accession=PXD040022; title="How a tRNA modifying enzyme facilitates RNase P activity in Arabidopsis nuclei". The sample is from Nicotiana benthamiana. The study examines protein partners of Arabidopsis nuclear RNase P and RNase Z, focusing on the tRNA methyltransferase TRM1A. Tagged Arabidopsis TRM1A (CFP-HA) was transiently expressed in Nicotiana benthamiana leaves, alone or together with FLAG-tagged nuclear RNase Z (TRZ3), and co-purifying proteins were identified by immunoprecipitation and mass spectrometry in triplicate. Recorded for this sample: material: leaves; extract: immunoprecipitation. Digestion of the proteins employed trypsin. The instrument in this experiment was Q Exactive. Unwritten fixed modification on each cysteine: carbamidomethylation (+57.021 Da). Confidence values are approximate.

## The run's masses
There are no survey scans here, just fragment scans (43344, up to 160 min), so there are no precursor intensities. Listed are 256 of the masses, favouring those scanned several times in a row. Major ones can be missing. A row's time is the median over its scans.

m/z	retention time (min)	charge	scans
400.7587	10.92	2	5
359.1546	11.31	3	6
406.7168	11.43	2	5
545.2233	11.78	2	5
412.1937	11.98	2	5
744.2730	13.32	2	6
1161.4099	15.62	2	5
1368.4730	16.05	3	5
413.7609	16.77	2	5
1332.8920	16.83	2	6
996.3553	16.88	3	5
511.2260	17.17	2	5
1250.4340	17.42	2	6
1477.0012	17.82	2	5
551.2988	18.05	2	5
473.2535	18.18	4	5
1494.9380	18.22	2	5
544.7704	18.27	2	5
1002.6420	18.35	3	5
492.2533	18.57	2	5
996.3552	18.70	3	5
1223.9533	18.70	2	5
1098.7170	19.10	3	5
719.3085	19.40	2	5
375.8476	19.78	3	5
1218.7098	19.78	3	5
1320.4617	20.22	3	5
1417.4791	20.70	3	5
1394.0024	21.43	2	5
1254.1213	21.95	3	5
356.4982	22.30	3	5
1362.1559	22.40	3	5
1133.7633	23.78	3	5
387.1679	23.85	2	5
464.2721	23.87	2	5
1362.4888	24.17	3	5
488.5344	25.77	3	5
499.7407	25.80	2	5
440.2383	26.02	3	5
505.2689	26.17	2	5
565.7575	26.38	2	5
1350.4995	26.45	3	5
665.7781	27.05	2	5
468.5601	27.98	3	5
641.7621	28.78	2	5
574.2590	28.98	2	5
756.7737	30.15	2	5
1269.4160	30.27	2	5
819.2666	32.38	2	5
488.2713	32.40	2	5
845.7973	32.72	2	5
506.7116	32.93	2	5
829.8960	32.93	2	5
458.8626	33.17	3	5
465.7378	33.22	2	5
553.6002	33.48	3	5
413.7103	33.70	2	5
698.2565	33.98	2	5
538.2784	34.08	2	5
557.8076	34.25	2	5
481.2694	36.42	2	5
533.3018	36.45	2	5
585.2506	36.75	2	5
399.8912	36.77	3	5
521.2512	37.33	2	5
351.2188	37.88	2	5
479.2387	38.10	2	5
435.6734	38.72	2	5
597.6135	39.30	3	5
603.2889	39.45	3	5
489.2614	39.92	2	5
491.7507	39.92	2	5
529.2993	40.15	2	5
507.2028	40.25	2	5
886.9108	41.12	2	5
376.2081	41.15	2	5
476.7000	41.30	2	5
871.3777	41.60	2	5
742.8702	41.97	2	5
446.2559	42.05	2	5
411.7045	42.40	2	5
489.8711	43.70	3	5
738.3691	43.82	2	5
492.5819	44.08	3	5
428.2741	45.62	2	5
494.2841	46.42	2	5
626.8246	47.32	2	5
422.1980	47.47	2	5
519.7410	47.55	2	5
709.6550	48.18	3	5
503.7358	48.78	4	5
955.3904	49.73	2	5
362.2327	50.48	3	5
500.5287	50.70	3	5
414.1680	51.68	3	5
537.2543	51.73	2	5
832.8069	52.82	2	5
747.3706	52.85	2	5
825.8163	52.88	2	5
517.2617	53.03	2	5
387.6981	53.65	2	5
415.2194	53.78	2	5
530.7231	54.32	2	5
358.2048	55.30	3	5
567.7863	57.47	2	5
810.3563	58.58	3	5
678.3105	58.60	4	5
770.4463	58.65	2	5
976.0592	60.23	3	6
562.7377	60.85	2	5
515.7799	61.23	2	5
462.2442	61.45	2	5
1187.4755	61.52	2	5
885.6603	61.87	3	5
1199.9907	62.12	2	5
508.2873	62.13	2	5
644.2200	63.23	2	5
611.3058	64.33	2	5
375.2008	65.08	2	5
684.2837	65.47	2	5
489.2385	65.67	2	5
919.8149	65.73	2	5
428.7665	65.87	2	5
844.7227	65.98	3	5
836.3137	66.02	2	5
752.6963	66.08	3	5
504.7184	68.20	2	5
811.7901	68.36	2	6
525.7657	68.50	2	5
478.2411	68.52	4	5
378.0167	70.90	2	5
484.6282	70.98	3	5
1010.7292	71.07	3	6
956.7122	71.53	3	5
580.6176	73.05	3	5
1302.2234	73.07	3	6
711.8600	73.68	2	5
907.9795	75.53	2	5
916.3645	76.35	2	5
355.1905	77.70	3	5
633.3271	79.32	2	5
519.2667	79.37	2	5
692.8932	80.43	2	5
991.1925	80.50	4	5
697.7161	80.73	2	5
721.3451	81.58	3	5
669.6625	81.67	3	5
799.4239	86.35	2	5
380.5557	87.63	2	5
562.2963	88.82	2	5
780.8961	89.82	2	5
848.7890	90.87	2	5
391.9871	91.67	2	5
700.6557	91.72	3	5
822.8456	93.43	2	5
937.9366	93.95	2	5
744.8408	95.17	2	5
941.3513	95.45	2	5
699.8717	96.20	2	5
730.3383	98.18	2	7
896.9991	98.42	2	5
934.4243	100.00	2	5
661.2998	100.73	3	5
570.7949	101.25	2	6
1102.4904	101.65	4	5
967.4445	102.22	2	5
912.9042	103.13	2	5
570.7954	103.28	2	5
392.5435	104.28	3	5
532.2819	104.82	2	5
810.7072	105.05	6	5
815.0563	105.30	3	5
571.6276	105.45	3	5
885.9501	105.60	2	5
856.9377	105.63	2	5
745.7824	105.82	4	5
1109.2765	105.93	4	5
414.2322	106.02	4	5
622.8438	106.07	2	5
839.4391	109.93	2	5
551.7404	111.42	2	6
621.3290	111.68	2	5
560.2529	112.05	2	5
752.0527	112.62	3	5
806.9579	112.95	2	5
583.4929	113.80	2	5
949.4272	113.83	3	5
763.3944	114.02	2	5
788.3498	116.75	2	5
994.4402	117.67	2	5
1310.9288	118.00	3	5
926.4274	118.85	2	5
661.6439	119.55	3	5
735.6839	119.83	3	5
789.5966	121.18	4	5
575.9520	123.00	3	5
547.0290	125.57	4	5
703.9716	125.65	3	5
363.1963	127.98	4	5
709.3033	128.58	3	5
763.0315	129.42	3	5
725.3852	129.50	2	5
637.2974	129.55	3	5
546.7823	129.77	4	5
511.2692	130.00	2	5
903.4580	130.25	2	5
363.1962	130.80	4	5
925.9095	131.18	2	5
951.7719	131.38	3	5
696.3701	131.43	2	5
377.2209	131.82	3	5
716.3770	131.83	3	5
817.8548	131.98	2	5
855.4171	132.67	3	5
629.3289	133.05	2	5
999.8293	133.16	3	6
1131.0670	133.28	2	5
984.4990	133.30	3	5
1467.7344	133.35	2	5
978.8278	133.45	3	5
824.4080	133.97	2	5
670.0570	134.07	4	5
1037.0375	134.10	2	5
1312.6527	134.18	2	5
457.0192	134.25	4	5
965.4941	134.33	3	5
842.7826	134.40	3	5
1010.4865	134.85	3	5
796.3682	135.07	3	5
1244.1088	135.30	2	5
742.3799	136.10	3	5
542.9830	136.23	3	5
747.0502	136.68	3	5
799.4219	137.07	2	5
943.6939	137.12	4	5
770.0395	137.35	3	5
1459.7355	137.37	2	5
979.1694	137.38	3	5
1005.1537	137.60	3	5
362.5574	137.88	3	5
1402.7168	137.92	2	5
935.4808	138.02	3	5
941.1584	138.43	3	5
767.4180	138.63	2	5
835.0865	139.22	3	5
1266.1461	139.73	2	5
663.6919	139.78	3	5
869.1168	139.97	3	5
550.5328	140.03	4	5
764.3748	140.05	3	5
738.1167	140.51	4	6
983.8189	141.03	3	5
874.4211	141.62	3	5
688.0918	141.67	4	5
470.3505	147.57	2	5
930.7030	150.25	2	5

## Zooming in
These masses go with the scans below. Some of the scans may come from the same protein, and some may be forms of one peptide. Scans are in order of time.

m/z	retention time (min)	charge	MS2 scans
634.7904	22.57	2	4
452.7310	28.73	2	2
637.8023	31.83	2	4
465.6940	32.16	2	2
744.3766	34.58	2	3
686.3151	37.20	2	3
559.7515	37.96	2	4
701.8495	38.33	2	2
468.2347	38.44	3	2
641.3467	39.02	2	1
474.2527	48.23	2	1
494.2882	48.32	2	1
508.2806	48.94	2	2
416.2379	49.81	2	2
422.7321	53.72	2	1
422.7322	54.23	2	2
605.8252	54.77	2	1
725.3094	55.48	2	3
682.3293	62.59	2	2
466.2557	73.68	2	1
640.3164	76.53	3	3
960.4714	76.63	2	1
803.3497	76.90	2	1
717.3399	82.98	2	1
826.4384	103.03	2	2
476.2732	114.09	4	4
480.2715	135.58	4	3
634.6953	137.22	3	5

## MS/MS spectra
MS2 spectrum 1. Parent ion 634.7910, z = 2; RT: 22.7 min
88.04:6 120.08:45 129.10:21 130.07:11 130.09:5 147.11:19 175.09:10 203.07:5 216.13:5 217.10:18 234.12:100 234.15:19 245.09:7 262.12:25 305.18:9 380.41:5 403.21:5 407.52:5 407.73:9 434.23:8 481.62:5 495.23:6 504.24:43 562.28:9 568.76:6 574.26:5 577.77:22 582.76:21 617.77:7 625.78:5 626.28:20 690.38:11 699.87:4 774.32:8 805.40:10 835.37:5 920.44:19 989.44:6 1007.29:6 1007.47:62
Peaks accounted for: 147.11 y1 +K, 234.15 y2 +S, 305.18 y3 +A, 434.23 y4 +E, 562.28 y5 +Q, 690.38 y6 +K, 805.40 y7 +D, 403.21 y7 2+, 920.44 y8 +D, 1007.47 y9 +S, 504.24 y9 2+, 577.77 y10 2+ +F, 262.12 b2 +NF, 835.37 b7, 129.10 y1-H2O, 130.09 y1-NH3, 216.13 y2-H2O, 989.44 y9-H2O, 495.23 y9-H2O 2+, 568.76 y10-H2O 2+, 245.09 b2-NH3, 234.12 a2, 625.78 parent-H2O 2+, 626.28 parent-NH3 2+, 203.07 int(SD), 88.04 immonium D, 120.08 immonium F
Best hit: NFSDDKQEASK
Assignment confidence: 99%
Also possible: -
Source protein: Uncharacterized protein LOC104226503 (LOC104226503, A0A1U7WDT7, Nicotiana sylvestris)

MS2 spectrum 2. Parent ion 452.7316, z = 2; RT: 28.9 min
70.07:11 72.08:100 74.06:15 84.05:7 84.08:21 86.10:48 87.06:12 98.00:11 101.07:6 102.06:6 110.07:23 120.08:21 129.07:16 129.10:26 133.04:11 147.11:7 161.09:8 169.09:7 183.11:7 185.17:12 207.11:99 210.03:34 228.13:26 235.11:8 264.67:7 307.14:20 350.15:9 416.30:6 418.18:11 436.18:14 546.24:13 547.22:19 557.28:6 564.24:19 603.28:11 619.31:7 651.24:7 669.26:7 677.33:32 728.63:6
Peaks accounted for: 147.11 y1 +K, 307.14 y2 +C, 436.18 y3 +E, 564.24 y4 +Q, 677.33 y5 +I, 129.07 b2 +AG, 228.13 b3 +V, 129.10 y1-H2O, 418.18 y3-H2O, 546.24 y4-H2O, 547.22 y4-NH3, 101.07 a2, 72.08 immonium V, 84.05 immonium E-H2O, 84.08 immonium K-NH3, 86.10 immonium L/I, 102.06 immonium E, 133.04 immonium C(cam)
Best hit: AGVIQECK
Assignment confidence: 99%
Also possible: -
Source protein: Uncharacterized protein LOC104226503 (LOC104226503, A0A1U7WDT7, Nicotiana sylvestris)

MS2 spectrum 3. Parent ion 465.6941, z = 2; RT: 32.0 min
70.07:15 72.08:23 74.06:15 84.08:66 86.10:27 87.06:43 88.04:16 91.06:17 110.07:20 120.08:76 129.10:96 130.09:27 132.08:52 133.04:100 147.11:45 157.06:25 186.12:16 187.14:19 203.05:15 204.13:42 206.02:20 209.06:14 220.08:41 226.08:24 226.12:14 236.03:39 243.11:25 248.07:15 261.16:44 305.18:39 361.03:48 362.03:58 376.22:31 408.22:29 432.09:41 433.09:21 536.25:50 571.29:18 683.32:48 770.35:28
Peaks accounted for: 147.11 y1 +K, 204.13 y2 +G, 305.18 y3 +T, 376.22 y4 +A, 536.25 y5 +C, 683.32 y6 +F, 770.35 y7 +S, 248.07 b2 +CS, 129.10 y1-H2O, 130.09 y1-NH3, 186.12 y2-H2O, 133.04 a1, 220.08 a2, 74.06 immonium T, 84.08 immonium K-NH3, 120.08 immonium F
Best hit: CSFCATGK
Assignment confidence: 99%
Also possible: -
Source protein: Uncharacterized protein LOC104221485 (LOC104221485, A0A1U7W868, Nicotiana sylvestris)

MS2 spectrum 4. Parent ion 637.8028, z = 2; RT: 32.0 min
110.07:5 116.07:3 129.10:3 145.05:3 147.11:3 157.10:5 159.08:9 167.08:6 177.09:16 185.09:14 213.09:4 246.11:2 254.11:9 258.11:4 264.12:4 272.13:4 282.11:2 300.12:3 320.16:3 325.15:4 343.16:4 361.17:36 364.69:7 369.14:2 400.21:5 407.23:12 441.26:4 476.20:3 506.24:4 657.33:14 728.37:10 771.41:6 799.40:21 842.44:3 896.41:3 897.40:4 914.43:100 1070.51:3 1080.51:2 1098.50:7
Peaks accounted for: 177.09 y2 +SA, 264.12 y3 +S, 361.17 y4 +P, 476.20 y5 +D, 441.26 b5, 657.33 b7 +SE, 728.37 b8 +A, 364.69 b8 2+, 799.40 b9 +A, 400.21 b9 2+, 914.43 b10 +D, 506.24 b11 2+ +P, 159.08 y2-H2O, 246.11 y3-H2O, 343.16 y4-H2O, 320.16 b7-H2O 2+, 896.41 b10-H2O, 897.40 b10-NH3, 1080.51 b12-H2O, 771.41 a9, 157.10 int(PS-CO), 167.08 int(PS-H2O), 185.09 int(PS), 213.09 int(DP), 254.11 int(EAA-H2O), 258.11 int(AAD), 272.13 int(EAA), 282.11 int(DPS-H2O), 300.12 int(DPS)
Best hit: RAAAASEAADPSSA
Assignment confidence: 99%
Also possible: -
Source protein: 50S ribosomal protein L15, chloroplastic (LOC104248610, A0A1U7YWT3, Nicotiana sylvestris)

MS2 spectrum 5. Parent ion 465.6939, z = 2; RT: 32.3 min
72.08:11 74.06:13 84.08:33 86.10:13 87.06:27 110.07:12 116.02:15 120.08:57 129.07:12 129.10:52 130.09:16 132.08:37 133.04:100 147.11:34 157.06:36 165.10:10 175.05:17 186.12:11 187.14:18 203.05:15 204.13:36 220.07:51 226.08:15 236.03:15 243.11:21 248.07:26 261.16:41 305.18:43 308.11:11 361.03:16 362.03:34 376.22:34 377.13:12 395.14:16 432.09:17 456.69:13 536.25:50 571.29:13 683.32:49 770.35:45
Same precursor as scan 3 and at about the same time. Shared peaks include scan 3's b2, y1, y2, y3, y4, y5, y6 and y7.
Peaks accounted for: 147.11 y1 +K, 204.13 y2 +G, 305.18 y3 +T, 376.22 y4 +A, 536.25 y5 +C, 683.32 y6 +F, 770.35 y7 +S, 248.07 b2 +CS, 395.14 b3 +F, 129.10 y1-H2O, 130.09 y1-NH3, 186.12 y2-H2O, 377.13 b3-H2O, 133.04 a1, 220.07 a2, 456.69 parent-H2O 2+, 308.11 int(FC), 74.06 immonium T, 84.08 immonium K-NH3, 120.08 immonium F
Best hit: CSFCATGK
Assignment confidence: 99%
Also possible: -
Source protein: Uncharacterized protein LOC104221485 (LOC104221485, A0A1U7W868, Nicotiana sylvestris)

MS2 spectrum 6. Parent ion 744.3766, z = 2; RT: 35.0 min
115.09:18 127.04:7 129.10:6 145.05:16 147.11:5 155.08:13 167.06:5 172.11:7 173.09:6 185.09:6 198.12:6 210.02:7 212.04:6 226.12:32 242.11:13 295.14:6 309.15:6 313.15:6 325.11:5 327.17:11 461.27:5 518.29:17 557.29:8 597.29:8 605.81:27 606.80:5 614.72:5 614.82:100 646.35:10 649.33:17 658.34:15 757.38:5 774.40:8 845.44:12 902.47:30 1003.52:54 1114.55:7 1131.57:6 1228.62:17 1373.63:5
Peaks accounted for: 147.11 y1 +K, 461.27 y5, 518.29 y6 +G, 646.35 y7 +Q, 774.40 y8 +Q, 845.44 y9 +A, 902.47 y10 +G, 1003.52 y11 +T, 1131.57 y12 +Q, 1228.62 y13 +P, 614.82 y13 2+, 658.34 y14 2+ +S, 173.09 b2 +AT, 129.10 y1-H2O, 757.38 y8-NH3, 1114.55 y12-NH3, 557.29 y12-H2O 2+, 605.81 y13-H2O 2+, 649.33 y14-H2O 2+, 155.08 b2-H2O, 242.11 b3-H2O, 185.09 int(SP), 198.12 int(PQ-CO), 226.12 int(PQ), 295.14 int(SPQ-H2O), 309.15 int(PQT-H2O), 313.15 int(SPQ), 327.17 int(PQT)
Best hit: ATSPQTGAQQGGGSLK
Assignment confidence: 99%
Also possible: -
Source protein: dynamin GTPase (LOC104223654, A0A1U7W067, Nicotiana sylvestris)

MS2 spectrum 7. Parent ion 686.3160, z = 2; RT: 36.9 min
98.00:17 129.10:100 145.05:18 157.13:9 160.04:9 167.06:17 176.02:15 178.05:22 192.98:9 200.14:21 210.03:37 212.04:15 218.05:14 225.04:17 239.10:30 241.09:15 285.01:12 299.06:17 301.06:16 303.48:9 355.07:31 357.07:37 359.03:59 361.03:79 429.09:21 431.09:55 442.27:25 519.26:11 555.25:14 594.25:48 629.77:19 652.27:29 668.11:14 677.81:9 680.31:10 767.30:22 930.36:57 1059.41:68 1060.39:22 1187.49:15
Peaks accounted for: 652.27 y5, 767.30 y6 +D, 930.36 y7 +Y, 1059.41 y8 +E, 1187.49 y9 +K, 594.25 y9 2+, 629.77 y10 2+ +A, 442.27 b4, 157.13 a2, 677.81 parent-NH3 2+
Best hit: IAKEYDSECTR
Assignment confidence: 99%
Also possible: -
Source protein: dynamin GTPase (LOC104223654, A0A1U7W067, Nicotiana sylvestris)

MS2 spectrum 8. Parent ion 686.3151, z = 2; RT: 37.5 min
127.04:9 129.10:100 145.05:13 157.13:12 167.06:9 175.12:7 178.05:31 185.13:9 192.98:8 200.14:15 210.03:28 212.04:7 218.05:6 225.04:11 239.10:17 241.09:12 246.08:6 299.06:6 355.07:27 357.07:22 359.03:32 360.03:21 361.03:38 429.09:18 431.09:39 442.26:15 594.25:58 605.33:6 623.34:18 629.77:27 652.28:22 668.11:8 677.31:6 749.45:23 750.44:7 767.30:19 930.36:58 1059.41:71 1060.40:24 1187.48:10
Same precursor as scan 7. The peaks in common include that scan's b4, y5, y6, y7, y8, y9, y9 2+ and y10 2+.
Peaks accounted for: 175.12 y1 +R, 652.28 y5, 767.30 y6 +D, 930.36 y7 +Y, 1059.41 y8 +E, 1187.48 y9 +K, 594.25 y9 2+, 629.77 y10 2+ +A, 185.13 b2 +IA, 442.26 b4 +KE, 605.33 b5 +Y, 157.13 a2, 677.31 parent-H2O 2+
Best hit: IAKEYDSECTR
Assignment confidence: 99%
Also possible: -
Source protein: dynamin GTPase (LOC104223654, A0A1U7W067, Nicotiana sylvestris)

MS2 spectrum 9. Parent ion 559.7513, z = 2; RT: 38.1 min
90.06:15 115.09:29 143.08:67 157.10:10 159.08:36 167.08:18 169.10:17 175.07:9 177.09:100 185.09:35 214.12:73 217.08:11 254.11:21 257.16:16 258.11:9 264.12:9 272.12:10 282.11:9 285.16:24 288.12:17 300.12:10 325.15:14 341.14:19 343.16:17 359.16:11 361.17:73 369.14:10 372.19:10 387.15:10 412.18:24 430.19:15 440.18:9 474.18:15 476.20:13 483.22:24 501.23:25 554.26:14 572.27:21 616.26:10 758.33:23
Compared with scan 4, this peptide measures about 156.10 Da lighter. Recurring here: scan 4's y2, y3, y4 and y5. Moved by the same mass: scan 4's b5 to 285.16 (b4 here), b7 to 501.23 (b6 here), b8 to 572.27 (b7 here), b10 to 758.33 (b9 here).
Peaks accounted for: 90.06 y1 +A, 177.09 y2 +S, 264.12 y3 +S, 361.17 y4 +P, 476.20 y5 +D, 143.08 b2 +AA, 214.12 b3 +A, 285.16 b4 +A, 372.19 b5 +S, 501.23 b6 +E, 572.27 b7 +A, 758.33 b9 +AD, 159.08 y2-H2O, 343.16 y4-H2O, 483.22 b6-H2O, 554.26 b7-H2O, 115.09 a2, 257.16 a4, 157.10 int(PS-CO), 167.08 int(PS-H2O), 175.07 int(SS), 185.09 int(PS), 217.08 int(SE), 254.11 int(EAA-H2O), 258.11 int(AAD), 272.12 int(EAA), 282.11 int(DPS-H2O), 288.12 int(ASE), 300.12 int(DPS), 359.16 int(AASE), 387.15 int(EAAD)
Best hit: AAAASEAADPSSA
Assignment confidence: 99%
Also possible: -
Source protein: 50S ribosomal protein L15, chloroplastic (LOC104248610, A0A1U7YWT3, Nicotiana sylvestris)

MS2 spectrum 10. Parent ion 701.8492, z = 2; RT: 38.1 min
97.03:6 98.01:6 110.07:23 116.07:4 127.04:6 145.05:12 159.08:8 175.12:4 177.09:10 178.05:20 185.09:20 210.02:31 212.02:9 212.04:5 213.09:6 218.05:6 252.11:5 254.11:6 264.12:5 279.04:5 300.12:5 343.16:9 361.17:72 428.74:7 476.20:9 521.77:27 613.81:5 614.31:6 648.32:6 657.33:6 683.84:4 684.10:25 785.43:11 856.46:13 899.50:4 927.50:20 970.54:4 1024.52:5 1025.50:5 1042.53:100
Against scan 4, this peptide measures about 128.09 Da heavier. Shared peaks include that scan's y2, y3, y4 and y5. Shifted by that mass, divided by the ion's charge: that scan's b7 to 785.43 (b8 here), b8 to 856.46 (b9 here), b8 2+ to 428.74 (b9 2+ here), b9 to 927.50 (b10 here), b10 to 1042.53 (b11 here).
Peaks accounted for: 177.09 y2 +SA, 264.12 y3 +S, 361.17 y4 +P, 476.20 y5 +D, 785.43 b8, 856.46 b9 +A, 428.74 b9 2+, 927.50 b10 +A, 1042.53 b11 +D, 521.77 b11 2+, 613.81 b13 2+ +PS, 657.33 b14 2+ +S, 159.08 y2-H2O, 343.16 y4-H2O, 1024.52 b11-H2O, 1025.50 b11-NH3, 648.32 b14-H2O 2+, 899.50 a10, 185.09 int(PS), 213.09 int(DP), 300.12 int(DPS), 614.31 b13 2+ M+1
Best hit: KRAAAASEAADPSSA
Assignment confidence: 99%
Also possible: -
Source protein: 50S ribosomal protein L15, chloroplastic (LOC104248610, A0A1U7YWT3, Nicotiana sylvestris)

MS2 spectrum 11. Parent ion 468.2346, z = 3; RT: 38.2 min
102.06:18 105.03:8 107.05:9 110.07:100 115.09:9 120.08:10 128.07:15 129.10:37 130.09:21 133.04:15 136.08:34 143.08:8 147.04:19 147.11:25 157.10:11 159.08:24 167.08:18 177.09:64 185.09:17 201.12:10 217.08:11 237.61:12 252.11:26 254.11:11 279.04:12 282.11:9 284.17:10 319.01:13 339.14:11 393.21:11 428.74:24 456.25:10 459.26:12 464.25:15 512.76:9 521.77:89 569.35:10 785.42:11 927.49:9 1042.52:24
The same neutral mass as scan 10, at another charge and at about the same time. Shared peaks include that scan's b8, b9 2+, b10, b11, b11 2+ and y2.
Peaks accounted for: 177.09 y2 +SA, 569.35 b6, 785.42 b8 +SE, 393.21 b8 2+, 428.74 b9 2+ +A, 927.49 b10 +A, 464.25 b10 2+, 1042.52 b11 +D, 521.77 b11 2+, 159.08 y2-H2O, 512.76 b11-H2O 2+, 102.06 immonium E
Best hit: KRAAAASEAADPSSA
Assignment confidence: 90%
Also possible: -
Source protein: 50S ribosomal protein L15, chloroplastic (LOC104248610, A0A1U7YWT3, Nicotiana sylvestris)

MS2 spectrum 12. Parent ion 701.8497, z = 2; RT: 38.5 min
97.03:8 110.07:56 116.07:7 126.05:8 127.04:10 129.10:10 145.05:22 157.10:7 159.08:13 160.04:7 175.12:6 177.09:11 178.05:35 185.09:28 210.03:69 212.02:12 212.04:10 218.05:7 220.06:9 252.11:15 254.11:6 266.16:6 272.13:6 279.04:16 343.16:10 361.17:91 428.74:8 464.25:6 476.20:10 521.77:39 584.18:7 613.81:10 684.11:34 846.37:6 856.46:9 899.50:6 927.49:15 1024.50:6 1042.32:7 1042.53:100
Same precursor as scan 10 and at about the same time. Shared peaks include that scan's b9 2+, b10, b11, b11 2+, b13 2+, y2, y4 and y5.
Peaks accounted for: 177.09 y2 +SA, 361.17 y4 +PS, 476.20 y5 +D, 856.46 b9, 428.74 b9 2+, 927.49 b10 +A, 464.25 b10 2+, 1042.53 b11 +D, 521.77 b11 2+, 613.81 b13 2+ +PS, 159.08 y2-H2O, 343.16 y4-H2O, 899.50 a10, 157.10 int(PS-CO), 185.09 int(PS), 254.11 int(EAA-H2O), 272.13 int(EAA)
Best hit: KRAAAASEAADPSSA
Assignment confidence: 90%
Also possible: -
Source protein: 50S ribosomal protein L15, chloroplastic (LOC104248610, A0A1U7YWT3, Nicotiana sylvestris)

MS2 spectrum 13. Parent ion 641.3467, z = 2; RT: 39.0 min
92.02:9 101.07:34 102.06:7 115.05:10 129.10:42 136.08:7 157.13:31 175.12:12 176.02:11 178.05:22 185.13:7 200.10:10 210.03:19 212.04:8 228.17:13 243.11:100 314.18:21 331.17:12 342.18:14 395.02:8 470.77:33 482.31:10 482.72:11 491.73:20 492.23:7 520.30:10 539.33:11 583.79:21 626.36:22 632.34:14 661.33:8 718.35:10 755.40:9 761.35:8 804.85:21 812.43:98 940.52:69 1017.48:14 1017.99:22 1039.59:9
Peaks accounted for: 175.12 y1 +R, 482.31 y4 +PPI, 539.33 y5 +G, 626.36 y6 +S, 755.40 y7 +E, 812.43 y8 +G, 940.52 y9 +K, 470.77 y9 2+, 1039.59 y10 +V, 520.30 y10 2+, 115.05 b2 +GG, 243.11 b3 +Q, 342.18 b4 +V, 314.18 a4, 632.34 parent-H2O 2+, 228.17 int(VK), 101.07 immonium Q, 102.06 immonium E
Best hit: GGQVKGESGPPIR
Assignment confidence: 99%
Also possible: -
Source protein: dynamin GTPase (LOC104223654, A0A1U7W067, Nicotiana sylvestris)

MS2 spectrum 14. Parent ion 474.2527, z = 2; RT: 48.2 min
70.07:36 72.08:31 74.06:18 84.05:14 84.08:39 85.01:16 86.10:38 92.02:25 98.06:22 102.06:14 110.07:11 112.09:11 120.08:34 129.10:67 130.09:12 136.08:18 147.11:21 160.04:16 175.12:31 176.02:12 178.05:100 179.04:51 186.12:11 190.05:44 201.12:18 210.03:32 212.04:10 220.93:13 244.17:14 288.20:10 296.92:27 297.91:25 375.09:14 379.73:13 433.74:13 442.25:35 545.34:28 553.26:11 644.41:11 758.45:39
Peaks accounted for: 175.12 y1 +R, 288.20 y2 +L, 545.34 y4 +EK, 644.41 y5 +V, 758.45 y6 +N, 379.73 y6 2+, 190.05 b1 +(ac)-M(ox), 442.25 parent-CH4SO 2+, 72.08 immonium V, 84.05 immonium E-H2O, 84.08 immonium K-NH3, 86.10 immonium L/I, 102.06 immonium E, 112.09 immonium R-NH3
Best hit: (ac)-M(ox)NVEKLR
Assignment confidence: 99%
Also possible: -
Source protein: Nascent polypeptide-associated complex subunit beta (LOC104242433, A0A1U7YAB9, Nicotiana sylvestris)

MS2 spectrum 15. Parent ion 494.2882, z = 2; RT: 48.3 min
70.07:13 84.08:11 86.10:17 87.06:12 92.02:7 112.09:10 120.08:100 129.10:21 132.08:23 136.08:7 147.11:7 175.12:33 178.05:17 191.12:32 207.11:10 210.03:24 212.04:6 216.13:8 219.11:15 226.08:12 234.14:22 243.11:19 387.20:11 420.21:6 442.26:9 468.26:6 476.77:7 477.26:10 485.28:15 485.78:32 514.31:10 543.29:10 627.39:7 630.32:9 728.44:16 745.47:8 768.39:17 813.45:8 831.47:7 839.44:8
Peaks accounted for: 175.12 y1 +R, 745.47 y6, 243.11 b2 +NQ, 813.45 b7, 514.31 y4-NH3, 627.39 y5-NH3, 728.44 y6-NH3, 226.08 b2-NH3, 87.06 a1, 485.28 parent-H2O 2+, 485.78 parent-NH3 2+, 86.10 immonium L/I, 112.09 immonium R-NH3
Best hit: NQTLSLRR
Assignment confidence: 45%
Also possible: NQTISLRR 45%
These differ only by I and L, which have the same mass.
Source protein: Ribosomal protein L15 (LOC104219650, A0A1U7W312, Nicotiana sylvestris)

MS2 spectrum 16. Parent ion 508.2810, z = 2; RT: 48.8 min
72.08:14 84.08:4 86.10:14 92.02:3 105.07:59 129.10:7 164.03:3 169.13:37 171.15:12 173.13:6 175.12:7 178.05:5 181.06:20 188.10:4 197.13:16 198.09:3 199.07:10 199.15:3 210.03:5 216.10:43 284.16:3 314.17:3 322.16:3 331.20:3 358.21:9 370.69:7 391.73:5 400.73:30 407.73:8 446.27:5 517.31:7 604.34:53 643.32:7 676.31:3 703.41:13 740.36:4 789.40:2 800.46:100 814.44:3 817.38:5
Peaks accounted for: 175.12 y1 +R, 446.27 y4 +SAL, 517.31 y5 +A, 604.34 y6 +S, 703.41 y7 +V, 800.46 y8 +P, 400.73 y8 2+, 216.10 b2 +SQ, 391.73 y8-H2O 2+, 198.09 b2-H2O, 199.07 b2-NH3, 188.10 a2, 169.13 int(PV-CO), 197.13 int(PV), 284.16 int(PVS), 72.08 immonium V, 86.10 immonium L/I
Best hit: SQPVSASALR
Assignment confidence: 99%
Also possible: -
Source protein: dynamin GTPase (LOC104223654, A0A1U7W067, Nicotiana sylvestris)

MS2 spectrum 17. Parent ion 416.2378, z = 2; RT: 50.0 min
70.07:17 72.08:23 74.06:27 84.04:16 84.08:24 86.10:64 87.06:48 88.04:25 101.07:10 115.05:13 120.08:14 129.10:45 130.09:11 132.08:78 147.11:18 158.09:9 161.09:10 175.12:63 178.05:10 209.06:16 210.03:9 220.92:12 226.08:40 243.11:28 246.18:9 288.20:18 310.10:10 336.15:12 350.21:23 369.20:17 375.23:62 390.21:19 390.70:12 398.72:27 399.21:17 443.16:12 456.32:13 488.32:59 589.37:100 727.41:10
Peaks accounted for: 175.12 y1 +R, 288.20 y2 +L, 375.23 y3 +S, 488.32 y4 +L, 589.37 y5 +T, 243.11 b2 +NQ, 158.09 y1-NH3, 350.21 y6-H2O 2+, 226.08 b2-NH3, 87.06 a1, 74.06 immonium T, 84.04 immonium Q-NH3, 86.10 immonium L/I, 101.07 immonium Q
Best hit: NQTLSLR
Assignment confidence: 50%
Also possible: NQTISLR 50%
These differ only by I and L, which have the same mass.
Source protein: Ribosomal protein L15 (LOC104219650, A0A1U7W312, Nicotiana sylvestris)

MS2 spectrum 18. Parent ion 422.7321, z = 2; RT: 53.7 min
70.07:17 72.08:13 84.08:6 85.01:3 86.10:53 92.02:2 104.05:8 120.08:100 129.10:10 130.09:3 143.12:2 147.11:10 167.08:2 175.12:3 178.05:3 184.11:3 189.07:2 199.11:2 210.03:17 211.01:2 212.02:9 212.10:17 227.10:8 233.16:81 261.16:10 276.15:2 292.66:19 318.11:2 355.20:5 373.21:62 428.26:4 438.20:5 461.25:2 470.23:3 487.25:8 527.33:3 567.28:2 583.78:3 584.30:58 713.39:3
Peaks accounted for: 147.11 y1 +K, 276.15 y2 +E, 373.21 y3 +P, 487.25 y4 +N, 584.30 y5 +P, 292.66 y5 2+, 261.16 b2 +FL, 129.10 y1-H2O, 130.09 y1-NH3, 355.20 y3-H2O, 470.23 y4-NH3, 567.28 y5-NH3, 233.16 a2, 184.11 int(PN-CO), 199.11 int(PE-CO), 212.10 int(PN), 227.10 int(PE), 438.20 int(PNPE), 70.07 immonium P, 84.08 immonium K-NH3, 86.10 immonium L/I, 120.08 immonium F
Best hit: FLPNPEK
Assignment confidence: 85%
Also possible: another sequence or form 15%

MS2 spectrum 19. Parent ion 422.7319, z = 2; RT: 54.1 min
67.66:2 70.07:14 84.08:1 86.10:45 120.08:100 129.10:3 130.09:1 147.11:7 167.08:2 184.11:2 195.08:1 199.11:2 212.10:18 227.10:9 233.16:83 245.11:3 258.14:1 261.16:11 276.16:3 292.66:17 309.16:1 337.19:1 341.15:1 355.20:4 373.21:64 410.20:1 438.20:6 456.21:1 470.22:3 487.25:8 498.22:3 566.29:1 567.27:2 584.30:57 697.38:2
The same precursor as scan 18 and at about the same time. Shared peaks include scan 18's b2, y1, y2, y3, y4, y5 and y5 2+.
Peaks accounted for: 147.11 y1 +K, 276.16 y2 +E, 373.21 y3 +P, 487.25 y4 +N, 584.30 y5 +P, 292.66 y5 2+, 697.38 y6 +L, 261.16 b2 +FL, 129.10 y1-H2O, 130.09 y1-NH3, 258.14 y2-H2O, 355.20 y3-H2O, 470.22 y4-NH3, 567.27 y5-NH3, 233.16 a2, 184.11 int(PN-CO), 199.11 int(PE-CO), 212.10 int(PN), 227.10 int(PE), 309.16 int(PNP), 341.15 int(NPE), 438.20 int(PNPE), 70.07 immonium P, 84.08 immonium K-NH3, 86.10 immonium L/I, 120.08 immonium F
Best hit: FLPNPEK
Assignment confidence: 95%
Also possible: -

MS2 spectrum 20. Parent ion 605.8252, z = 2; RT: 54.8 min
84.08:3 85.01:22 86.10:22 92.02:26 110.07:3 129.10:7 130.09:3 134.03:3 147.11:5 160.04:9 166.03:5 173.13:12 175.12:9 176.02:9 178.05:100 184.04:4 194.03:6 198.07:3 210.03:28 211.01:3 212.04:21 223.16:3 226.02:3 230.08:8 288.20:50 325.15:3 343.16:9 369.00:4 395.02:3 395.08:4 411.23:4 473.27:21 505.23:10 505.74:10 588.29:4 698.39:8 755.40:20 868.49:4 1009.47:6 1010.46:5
Peaks accounted for: 147.11 y1 +K, 473.27 y5, 698.39 y7 +PQ, 755.40 y8 +G, 868.49 y9 +L, 343.16 b3 +LN(deam)N, 129.10 y1-H2O, 130.09 y1-NH3, 325.15 b3-H2O, 84.08 immonium K-NH3, 86.10 immonium L/I
Best hit: LN(deam)NLGPQPGATK
Assignment confidence: 70%
Also possible: LNN(deam)LGPQPGATK 15%
The fragments leave the site open.
Source protein: 50S ribosomal protein L15, chloroplastic (LOC104248610, A0A1U7YWT3, Nicotiana sylvestris)

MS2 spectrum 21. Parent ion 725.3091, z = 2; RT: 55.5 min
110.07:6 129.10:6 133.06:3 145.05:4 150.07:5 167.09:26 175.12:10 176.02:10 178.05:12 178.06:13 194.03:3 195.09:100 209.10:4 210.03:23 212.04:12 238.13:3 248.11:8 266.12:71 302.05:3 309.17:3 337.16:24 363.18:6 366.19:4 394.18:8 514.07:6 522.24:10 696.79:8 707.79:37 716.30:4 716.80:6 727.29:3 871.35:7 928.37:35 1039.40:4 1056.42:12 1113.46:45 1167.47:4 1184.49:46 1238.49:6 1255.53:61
Peaks accounted for: 175.12 y1 +R, 363.18 y3 +GM, 871.35 y8, 928.37 y9 +G, 1056.42 y10 +Q, 1113.46 y11 +G, 1184.49 y12 +A, 1255.53 y13 +A, 696.79 y14 2+ +H, 195.09 b2 +GH, 266.12 b3 +A, 337.16 b4 +A, 394.18 b5 +G, 522.24 b6 +Q, 1039.40 y10-NH3, 1167.47 y12-NH3, 1238.49 y13-NH3, 248.11 b3-H2O, 167.09 a2, 238.13 a3, 309.17 a4, 366.19 a5, 716.30 parent-H2O 2+, 716.80 parent-NH3 2+, 209.10 int(HA), 110.07 immonium H
Best hit: GHAAGQGGSCGFGMR
Assignment confidence: 99%
Also possible: -
Source protein: 50S ribosomal protein L15, chloroplastic (LOC104248610, A0A1U7YWT3, Nicotiana sylvestris)

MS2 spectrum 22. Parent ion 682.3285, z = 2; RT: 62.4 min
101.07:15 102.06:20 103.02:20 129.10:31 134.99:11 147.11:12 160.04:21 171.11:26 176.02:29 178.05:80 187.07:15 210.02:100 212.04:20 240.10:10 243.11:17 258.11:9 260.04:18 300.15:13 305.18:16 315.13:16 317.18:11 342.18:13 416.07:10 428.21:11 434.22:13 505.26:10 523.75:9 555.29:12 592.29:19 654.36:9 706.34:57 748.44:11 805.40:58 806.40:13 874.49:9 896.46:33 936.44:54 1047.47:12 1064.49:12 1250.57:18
Peaks accounted for: 147.11 y1 +K, 305.18 y3 +GT, 434.22 y4 +E, 505.26 y5 +A, 592.29 y6 +S, 706.34 y7 +N, 805.40 y8 +V, 936.44 y9 +M, 1064.49 y10 +Q, 1250.57 y12 +GE, 171.11 b2 +LG, 300.15 b3 +E, 428.21 b4 +Q, 129.10 y1-H2O, 1047.47 y10-NH3, 523.75 y10-H2O 2+, 240.10 int(AEG-H2O), 258.11 int(AEG), 315.13 int(GEQ), 101.07 immonium Q, 102.06 immonium E
Best hit: LGEQMVNSAEGTK
Assignment confidence: 99%
Also possible: -
Source protein: dynamin GTPase (LOC104223654, A0A1U7W067, Nicotiana sylvestris)

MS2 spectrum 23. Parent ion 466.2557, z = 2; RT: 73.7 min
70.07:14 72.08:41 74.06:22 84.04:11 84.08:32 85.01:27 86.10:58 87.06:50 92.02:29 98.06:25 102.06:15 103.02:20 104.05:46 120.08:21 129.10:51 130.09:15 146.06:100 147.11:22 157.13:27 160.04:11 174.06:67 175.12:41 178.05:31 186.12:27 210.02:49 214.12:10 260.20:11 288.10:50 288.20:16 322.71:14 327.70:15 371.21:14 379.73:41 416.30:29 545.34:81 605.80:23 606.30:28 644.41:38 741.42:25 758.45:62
Relative to scan 14, the neutral mass is about 15.99 Da lighter. The peaks in common include that scan's y1, y2, y4, y5, y6 and y6 2+. Moved by the same mass: scan 14's b1 to 174.06.
Peaks accounted for: 175.12 y1 +R, 288.20 y2 +L, 416.30 y3 +K, 545.34 y4 +E, 644.41 y5 +V, 322.71 y5 2+, 758.45 y6 +N, 379.73 y6 2+, 174.06 b1 +(ac)-M, 288.10 b2 +N, 741.42 y6-NH3, 371.21 y6-NH3 2+, 146.06 a1, 186.12 int(NV-CO), 214.12 int(NV), 72.08 immonium V, 84.04 immonium E-H2O, 84.08 immonium K-NH3, 86.10 immonium L/I, 87.06 immonium N, 102.06 immonium E, 104.05 immonium M
Best hit: (ac)-MNVEKLR
Assignment confidence: 99%
Also possible: -
Source protein: Nascent polypeptide-associated complex subunit beta (LOC104242433, A0A1U7YAB9, Nicotiana sylvestris)

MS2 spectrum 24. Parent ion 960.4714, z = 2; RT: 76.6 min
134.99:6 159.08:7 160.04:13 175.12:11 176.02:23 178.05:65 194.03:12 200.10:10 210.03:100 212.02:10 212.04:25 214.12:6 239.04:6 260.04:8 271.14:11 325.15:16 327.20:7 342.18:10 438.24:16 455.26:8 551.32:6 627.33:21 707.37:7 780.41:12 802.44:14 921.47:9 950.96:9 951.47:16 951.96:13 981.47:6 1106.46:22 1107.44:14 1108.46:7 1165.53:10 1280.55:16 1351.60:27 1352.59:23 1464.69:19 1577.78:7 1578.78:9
Peaks accounted for: 175.12 y1 +R, 707.37 y6, 921.47 y8 +VD, 1165.53 y10 +ED, 1280.55 y11 +D, 1351.60 y12 +A, 1464.69 y13 +L, 1577.78 y14 +L, 200.10 b2 +QA, 271.14 b3 +A, 342.18 b4 +A, 455.26 b5 +L, 325.15 b4-NH3, 438.24 b5-NH3, 551.32 b6-NH3, 981.47 b10-NH3, 950.96 parent-H2O 2+, 951.47 parent-NH3 2+, 214.12 int(AAA), 327.20 int(AAAL), 1578.78 y14 M+1
Best hit: QAAALLADEDVDETSSKR with an M+1 precursor
Assignment confidence: 99%
Also possible: -
Source protein: dynamin GTPase (LOC104223654, A0A1U7W067, Nicotiana sylvestris)

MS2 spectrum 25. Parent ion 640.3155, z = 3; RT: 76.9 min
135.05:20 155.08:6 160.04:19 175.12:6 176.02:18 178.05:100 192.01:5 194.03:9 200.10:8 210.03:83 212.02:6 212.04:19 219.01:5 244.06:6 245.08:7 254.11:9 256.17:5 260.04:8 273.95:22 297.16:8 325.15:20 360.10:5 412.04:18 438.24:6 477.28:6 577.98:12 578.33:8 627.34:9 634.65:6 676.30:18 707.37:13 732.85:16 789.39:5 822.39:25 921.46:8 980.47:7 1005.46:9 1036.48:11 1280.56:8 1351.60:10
Peaks accounted for: 175.12 y1 +R, 477.28 y4 +SSK, 578.33 y5 +T, 707.37 y6 +E, 822.39 y7 +D, 921.46 y8 +V, 1036.48 y9 +D, 1280.56 y11 +DE, 1351.60 y12 +A, 676.30 y12 2+, 732.85 y13 2+ +L, 789.39 y14 2+ +L, 200.10 b2 +QA, 254.11 b3-NH3, 325.15 b4-NH3, 438.24 b5-NH3, 980.47 b10-H2O, 634.65 parent-NH3 3+, 256.17 int(AAL), 360.10 int(DED)
Best hit: QAAALLADEDVDETSSKR
Assignment confidence: 99%
Also possible: -
Source protein: dynamin GTPase (LOC104223654, A0A1U7W067, Nicotiana sylvestris)

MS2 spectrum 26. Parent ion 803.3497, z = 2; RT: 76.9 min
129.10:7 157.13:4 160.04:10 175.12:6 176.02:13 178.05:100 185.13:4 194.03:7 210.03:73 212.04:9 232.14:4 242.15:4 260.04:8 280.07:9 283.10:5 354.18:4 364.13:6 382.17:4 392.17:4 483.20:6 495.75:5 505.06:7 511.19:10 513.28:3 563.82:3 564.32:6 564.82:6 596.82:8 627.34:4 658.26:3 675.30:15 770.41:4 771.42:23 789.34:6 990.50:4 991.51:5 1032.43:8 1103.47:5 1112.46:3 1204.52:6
Peaks accounted for: 175.12 y1 +R, 232.14 y2 +G, 392.17 y3 +C, 675.30 y5 +PW, 789.34 y6 +N, 1032.43 y8 +NE, 1103.47 y9 +A, 1204.52 y10 +T, 185.13 b2 +IA, 242.15 b3 +G, 157.13 a2
Best hit: IAGCTANENPWCGR
Assignment confidence: 99%
Also possible: -
Source protein: Xyloglucan endotransglucosylase/hydrolase (LOC104217377, A0A1U7VVF6, Nicotiana sylvestris)

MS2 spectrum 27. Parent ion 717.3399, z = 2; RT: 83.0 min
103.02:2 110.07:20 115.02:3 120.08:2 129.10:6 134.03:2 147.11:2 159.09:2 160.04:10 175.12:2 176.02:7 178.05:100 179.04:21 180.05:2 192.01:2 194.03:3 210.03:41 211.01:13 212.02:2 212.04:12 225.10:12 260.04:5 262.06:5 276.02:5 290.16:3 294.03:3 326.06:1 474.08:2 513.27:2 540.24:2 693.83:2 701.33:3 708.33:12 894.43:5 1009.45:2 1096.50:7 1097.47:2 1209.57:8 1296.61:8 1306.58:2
Peaks accounted for: 175.12 y1 +R, 894.43 y8, 1009.45 y9 +D, 1096.50 y10 +S, 1209.57 y11 +L, 1296.61 y12 +S, 225.10 b2 +HS, 540.24 b5 +LSD, 708.33 parent-H2O 2+, 110.07 immonium H
Best hit: HSLSDGSLETMTR
Assignment confidence: 99%
Also possible: -
Source protein: dynamin GTPase (LOC104223654, A0A1U7W067, Nicotiana sylvestris)

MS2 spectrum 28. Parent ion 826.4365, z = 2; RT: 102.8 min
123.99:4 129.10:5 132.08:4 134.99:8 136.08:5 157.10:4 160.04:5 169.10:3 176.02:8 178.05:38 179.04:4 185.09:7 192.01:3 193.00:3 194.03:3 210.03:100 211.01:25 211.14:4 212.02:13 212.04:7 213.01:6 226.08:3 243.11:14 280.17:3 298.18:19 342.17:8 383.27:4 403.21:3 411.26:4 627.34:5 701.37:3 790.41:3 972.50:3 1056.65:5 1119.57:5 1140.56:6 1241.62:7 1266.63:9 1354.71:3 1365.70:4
Peaks accounted for: 1140.56 y11, 1241.62 y12 +T, 1354.71 y13 +L, 185.09 b2 +SP, 298.18 b3 +L, 411.26 b4 +L, 280.17 b3-H2O, 157.10 a2, 383.27 a4
Best hit: SPLLTGNAIQESHSVV
Assignment confidence: 90%
Also possible: -
Source protein: Uncharacterized protein LOC104221485 (LOC104221485, A0A1U7W868, Nicotiana sylvestris)

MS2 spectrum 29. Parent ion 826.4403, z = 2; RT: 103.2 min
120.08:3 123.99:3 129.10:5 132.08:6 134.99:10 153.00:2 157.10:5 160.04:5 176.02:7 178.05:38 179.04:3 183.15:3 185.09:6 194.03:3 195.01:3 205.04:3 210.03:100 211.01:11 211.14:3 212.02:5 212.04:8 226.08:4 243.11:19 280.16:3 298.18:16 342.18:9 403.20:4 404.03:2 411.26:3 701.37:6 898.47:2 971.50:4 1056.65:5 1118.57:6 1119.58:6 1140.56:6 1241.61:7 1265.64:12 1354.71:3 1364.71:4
Same precursor as scan 28 and at about the same time. Recurring here: scan 28's b2, b3, b4, y11, y12 and y13.
Peaks accounted for: 898.47 y8, 1140.56 y11 +GNA, 1241.61 y12 +T, 1354.71 y13 +L, 185.09 b2 +SP, 298.18 b3 +L, 411.26 b4 +L, 280.16 b3-H2O, 157.10 a2
Best hit: SPLLTGNAIQESHSVV
Assignment confidence: 85%
Also possible: another sequence or form 15%
Source protein: Uncharacterized protein LOC104221485 (LOC104221485, A0A1U7W868, Nicotiana sylvestris)

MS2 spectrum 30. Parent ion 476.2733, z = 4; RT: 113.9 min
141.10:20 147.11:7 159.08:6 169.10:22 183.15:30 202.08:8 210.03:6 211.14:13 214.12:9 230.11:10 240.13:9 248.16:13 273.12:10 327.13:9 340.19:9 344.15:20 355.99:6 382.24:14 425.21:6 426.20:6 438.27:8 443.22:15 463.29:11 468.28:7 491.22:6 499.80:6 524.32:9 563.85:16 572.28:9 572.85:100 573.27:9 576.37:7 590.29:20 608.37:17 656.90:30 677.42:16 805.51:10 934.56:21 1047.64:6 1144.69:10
Peaks accounted for: 147.11 y1 +K, 248.16 y2 +T, 463.29 y4 +SK, 576.37 y5 +I, 677.42 y6 +T, 805.51 y7 +K, 934.56 y8 +E, 1047.64 y9 +I, 524.32 y9 2+, 1144.69 y10 +P, 572.85 y10 2+, 382.24 y10 3+, 608.37 y11 2+ +A, 656.90 y12 2+ +P, 438.27 y12 3+, 214.12 b2 +VN, 443.22 b5 +SAA, 590.29 b6 +F, 563.85 y10-H2O 2+, 425.21 b5-H2O, 426.20 b5-NH3, 572.28 b6-H2O, 573.27 b6-NH3, 141.10 int(PA-CO), 159.08 int(SA), 169.10 int(PA), 183.15 int(PI-CO), 202.08 int(NS), 211.14 int(PI), 230.11 int(SAA), 273.12 int(NSA), 340.19 int(PIE), 344.15 int(NSAA), 468.28 int(PIEK)
Best hit: VNSAAFPAPIEKTISKTK
Assignment confidence: 99%
Also possible: -

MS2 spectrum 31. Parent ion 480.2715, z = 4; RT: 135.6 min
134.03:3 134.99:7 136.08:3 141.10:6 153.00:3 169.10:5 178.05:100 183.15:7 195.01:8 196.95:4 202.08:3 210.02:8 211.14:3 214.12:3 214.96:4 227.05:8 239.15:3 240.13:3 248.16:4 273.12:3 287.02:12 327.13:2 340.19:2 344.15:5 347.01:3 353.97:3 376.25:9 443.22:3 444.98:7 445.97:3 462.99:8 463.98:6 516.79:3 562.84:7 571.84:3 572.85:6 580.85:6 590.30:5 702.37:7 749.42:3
Peaks accounted for: 248.16 y2 +TK, 376.25 y3 +K, 580.85 y10 2+, 214.12 b2 +VN, 443.22 b5 +SAA, 590.30 b6 +F, 571.84 y10-H2O 2+
Best hit: VNSAAFPAP(ox)IEKTISKTK
Assignment confidence: 20%
Also possible: VNSAAFP(ox)APIEKTISKTK 15%; another sequence or form 65%
The fragments leave the site open.

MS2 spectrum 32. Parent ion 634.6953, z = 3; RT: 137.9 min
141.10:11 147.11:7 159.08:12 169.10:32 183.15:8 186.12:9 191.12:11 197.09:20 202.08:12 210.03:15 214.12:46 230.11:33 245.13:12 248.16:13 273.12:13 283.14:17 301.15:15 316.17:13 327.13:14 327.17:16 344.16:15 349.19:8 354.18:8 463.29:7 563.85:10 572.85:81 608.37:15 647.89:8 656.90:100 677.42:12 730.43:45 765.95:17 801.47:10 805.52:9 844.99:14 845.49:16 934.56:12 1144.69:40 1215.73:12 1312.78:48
The same neutral mass as scan 30, in a different charge state, but 24 min later. Recurring here: that scan's y4, y6, y7, y8, y10, y10 2+, y11 2+ and y12 2+.
Peaks accounted for: 147.11 y1 +K, 248.16 y2 +T, 463.29 y4 +SK, 677.42 y6 +TI, 805.52 y7 +K, 934.56 y8 +E, 1144.69 y10 +PI, 572.85 y10 2+, 1215.73 y11 +A, 608.37 y11 2+, 1312.78 y12 +P, 656.90 y12 2+, 730.43 y13 2+ +F, 765.95 y14 2+ +A, 801.47 y15 2+ +A, 844.99 y16 2+ +S, 214.12 b2 +VN, 301.15 b3 +S, 563.85 y10-H2O 2+, 647.89 y12-H2O 2+, 197.09 b2-NH3, 283.14 b3-H2O, 354.18 b4-H2O, 186.12 a2, 141.10 int(PA-CO), 159.08 int(SA), 169.10 int(PA), 202.08 int(NS), 230.11 int(SAA), 245.13 int(FP), 273.12 int(NSA), 316.17 int(AFP), 344.16 int(NSAA), 845.49 y16 2+ M+1
Best hit: VNSAAFPAPIEKTISKTK
Assignment confidence: 99%
Also possible: -

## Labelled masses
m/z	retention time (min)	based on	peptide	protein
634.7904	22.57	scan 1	NFSDDKQEASK	Uncharacterized protein LOC104226503 (A0A1U7WDT7)
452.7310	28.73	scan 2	AGVIQECK	Uncharacterized protein LOC104226503 (A0A1U7WDT7)
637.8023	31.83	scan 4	RAAAASEAADPSSA	50S ribosomal protein L15, chloroplastic (A0A1U7YWT3)
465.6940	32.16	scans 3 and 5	CSFCATGK	Uncharacterized protein LOC104221485 (A0A1U7W868)
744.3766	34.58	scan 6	ATSPQTGAQQGGGSLK	dynamin GTPase (A0A1U7W067)
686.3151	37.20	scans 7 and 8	IAKEYDSECTR	dynamin GTPase (A0A1U7W067)
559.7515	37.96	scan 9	AAAASEAADPSSA	50S ribosomal protein L15, chloroplastic (A0A1U7YWT3)
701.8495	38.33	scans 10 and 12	KRAAAASEAADPSSA	50S ribosomal protein L15, chloroplastic (A0A1U7YWT3)
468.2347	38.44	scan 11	KRAAAASEAADPSSA	50S ribosomal protein L15, chloroplastic (A0A1U7YWT3)
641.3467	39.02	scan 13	GGQVKGESGPPIR	dynamin GTPase (A0A1U7W067)
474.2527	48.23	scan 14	(ac)-M(ox)NVEKLR	Nascent polypeptide-associated complex subunit beta (A0A1U7YAB9)
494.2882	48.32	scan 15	NQTLSLRR (I or L uncertain)	Ribosomal protein L15 (A0A1U7W312)
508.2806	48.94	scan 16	SQPVSASALR	dynamin GTPase (A0A1U7W067)
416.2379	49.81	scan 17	NQTLSLR (I or L uncertain)	Ribosomal protein L15 (A0A1U7W312)
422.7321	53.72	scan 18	FLPNPEK	-
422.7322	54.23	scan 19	FLPNPEK	-
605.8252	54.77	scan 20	LN(deam)NLGPQPGATK (site uncertain)	50S ribosomal protein L15, chloroplastic (A0A1U7YWT3)
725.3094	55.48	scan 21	GHAAGQGGSCGFGMR	50S ribosomal protein L15, chloroplastic (A0A1U7YWT3)
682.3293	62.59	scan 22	LGEQMVNSAEGTK	dynamin GTPase (A0A1U7W067)
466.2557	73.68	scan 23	(ac)-MNVEKLR	Nascent polypeptide-associated complex subunit beta (A0A1U7YAB9)
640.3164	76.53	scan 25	QAAALLADEDVDETSSKR	dynamin GTPase (A0A1U7W067)
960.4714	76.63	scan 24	QAAALLADEDVDETSSKR with an M+1 precursor	dynamin GTPase (A0A1U7W067)
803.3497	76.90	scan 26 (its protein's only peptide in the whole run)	IAGCTANENPWCGR	Xyloglucan endotransglucosylase/hydrolase (A0A1U7VVF6) (rests on one peptide)
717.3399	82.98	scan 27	HSLSDGSLETMTR	dynamin GTPase (A0A1U7W067)
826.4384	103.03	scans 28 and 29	SPLLTGNAIQESHSVV	Uncharacterized protein LOC104221485 (A0A1U7W868)
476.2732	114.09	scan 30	VNSAAFPAPIEKTISKTK	-
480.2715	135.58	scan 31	VNSAAFPAP(ox)IEKTISKTK (only a guess)	-
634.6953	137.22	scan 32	VNSAAFPAPIEKTISKTK	-

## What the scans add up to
- Scans 1 and 2: 2 peptides of Uncharacterized protein LOC104226503 (LOC104226503, A0A1U7WDT7, Nicotiana sylvestris). These scans cover residues 104-111 and 143-153 of its 173 residues.
- Scans 3, 5, 28 and 29: 2 peptides of Uncharacterized protein LOC104221485 (LOC104221485, A0A1U7W868, Nicotiana sylvestris). These scans cover residues 162-169 and 389-404 of its 407 residues.
- Scans 4, 9, 10, 11, 12, 20 and 21: 5 peptides of 50S ribosomal protein L15, chloroplastic (LOC104248610, A0A1U7YWT3, Nicotiana sylvestris). These scans cover residues 75-86, 94-108 and 253-267 of its 267 residues.
- Scans 6, 7, 8, 13, 16, 22, 24, 25 and 27: 7 peptides of dynamin GTPase (LOC104223654, A0A1U7W067, Nicotiana sylvestris). These scans cover residues 16-33, 98-107, 185-195, 322-334, 530-545 and 701-726 of its 916 residues.
- Scans 15 and 17: 2 peptides of Ribosomal protein L15 (LOC104219650, A0A1U7W312, Nicotiana sylvestris). These scans cover residues 195-202 of its 204 residues.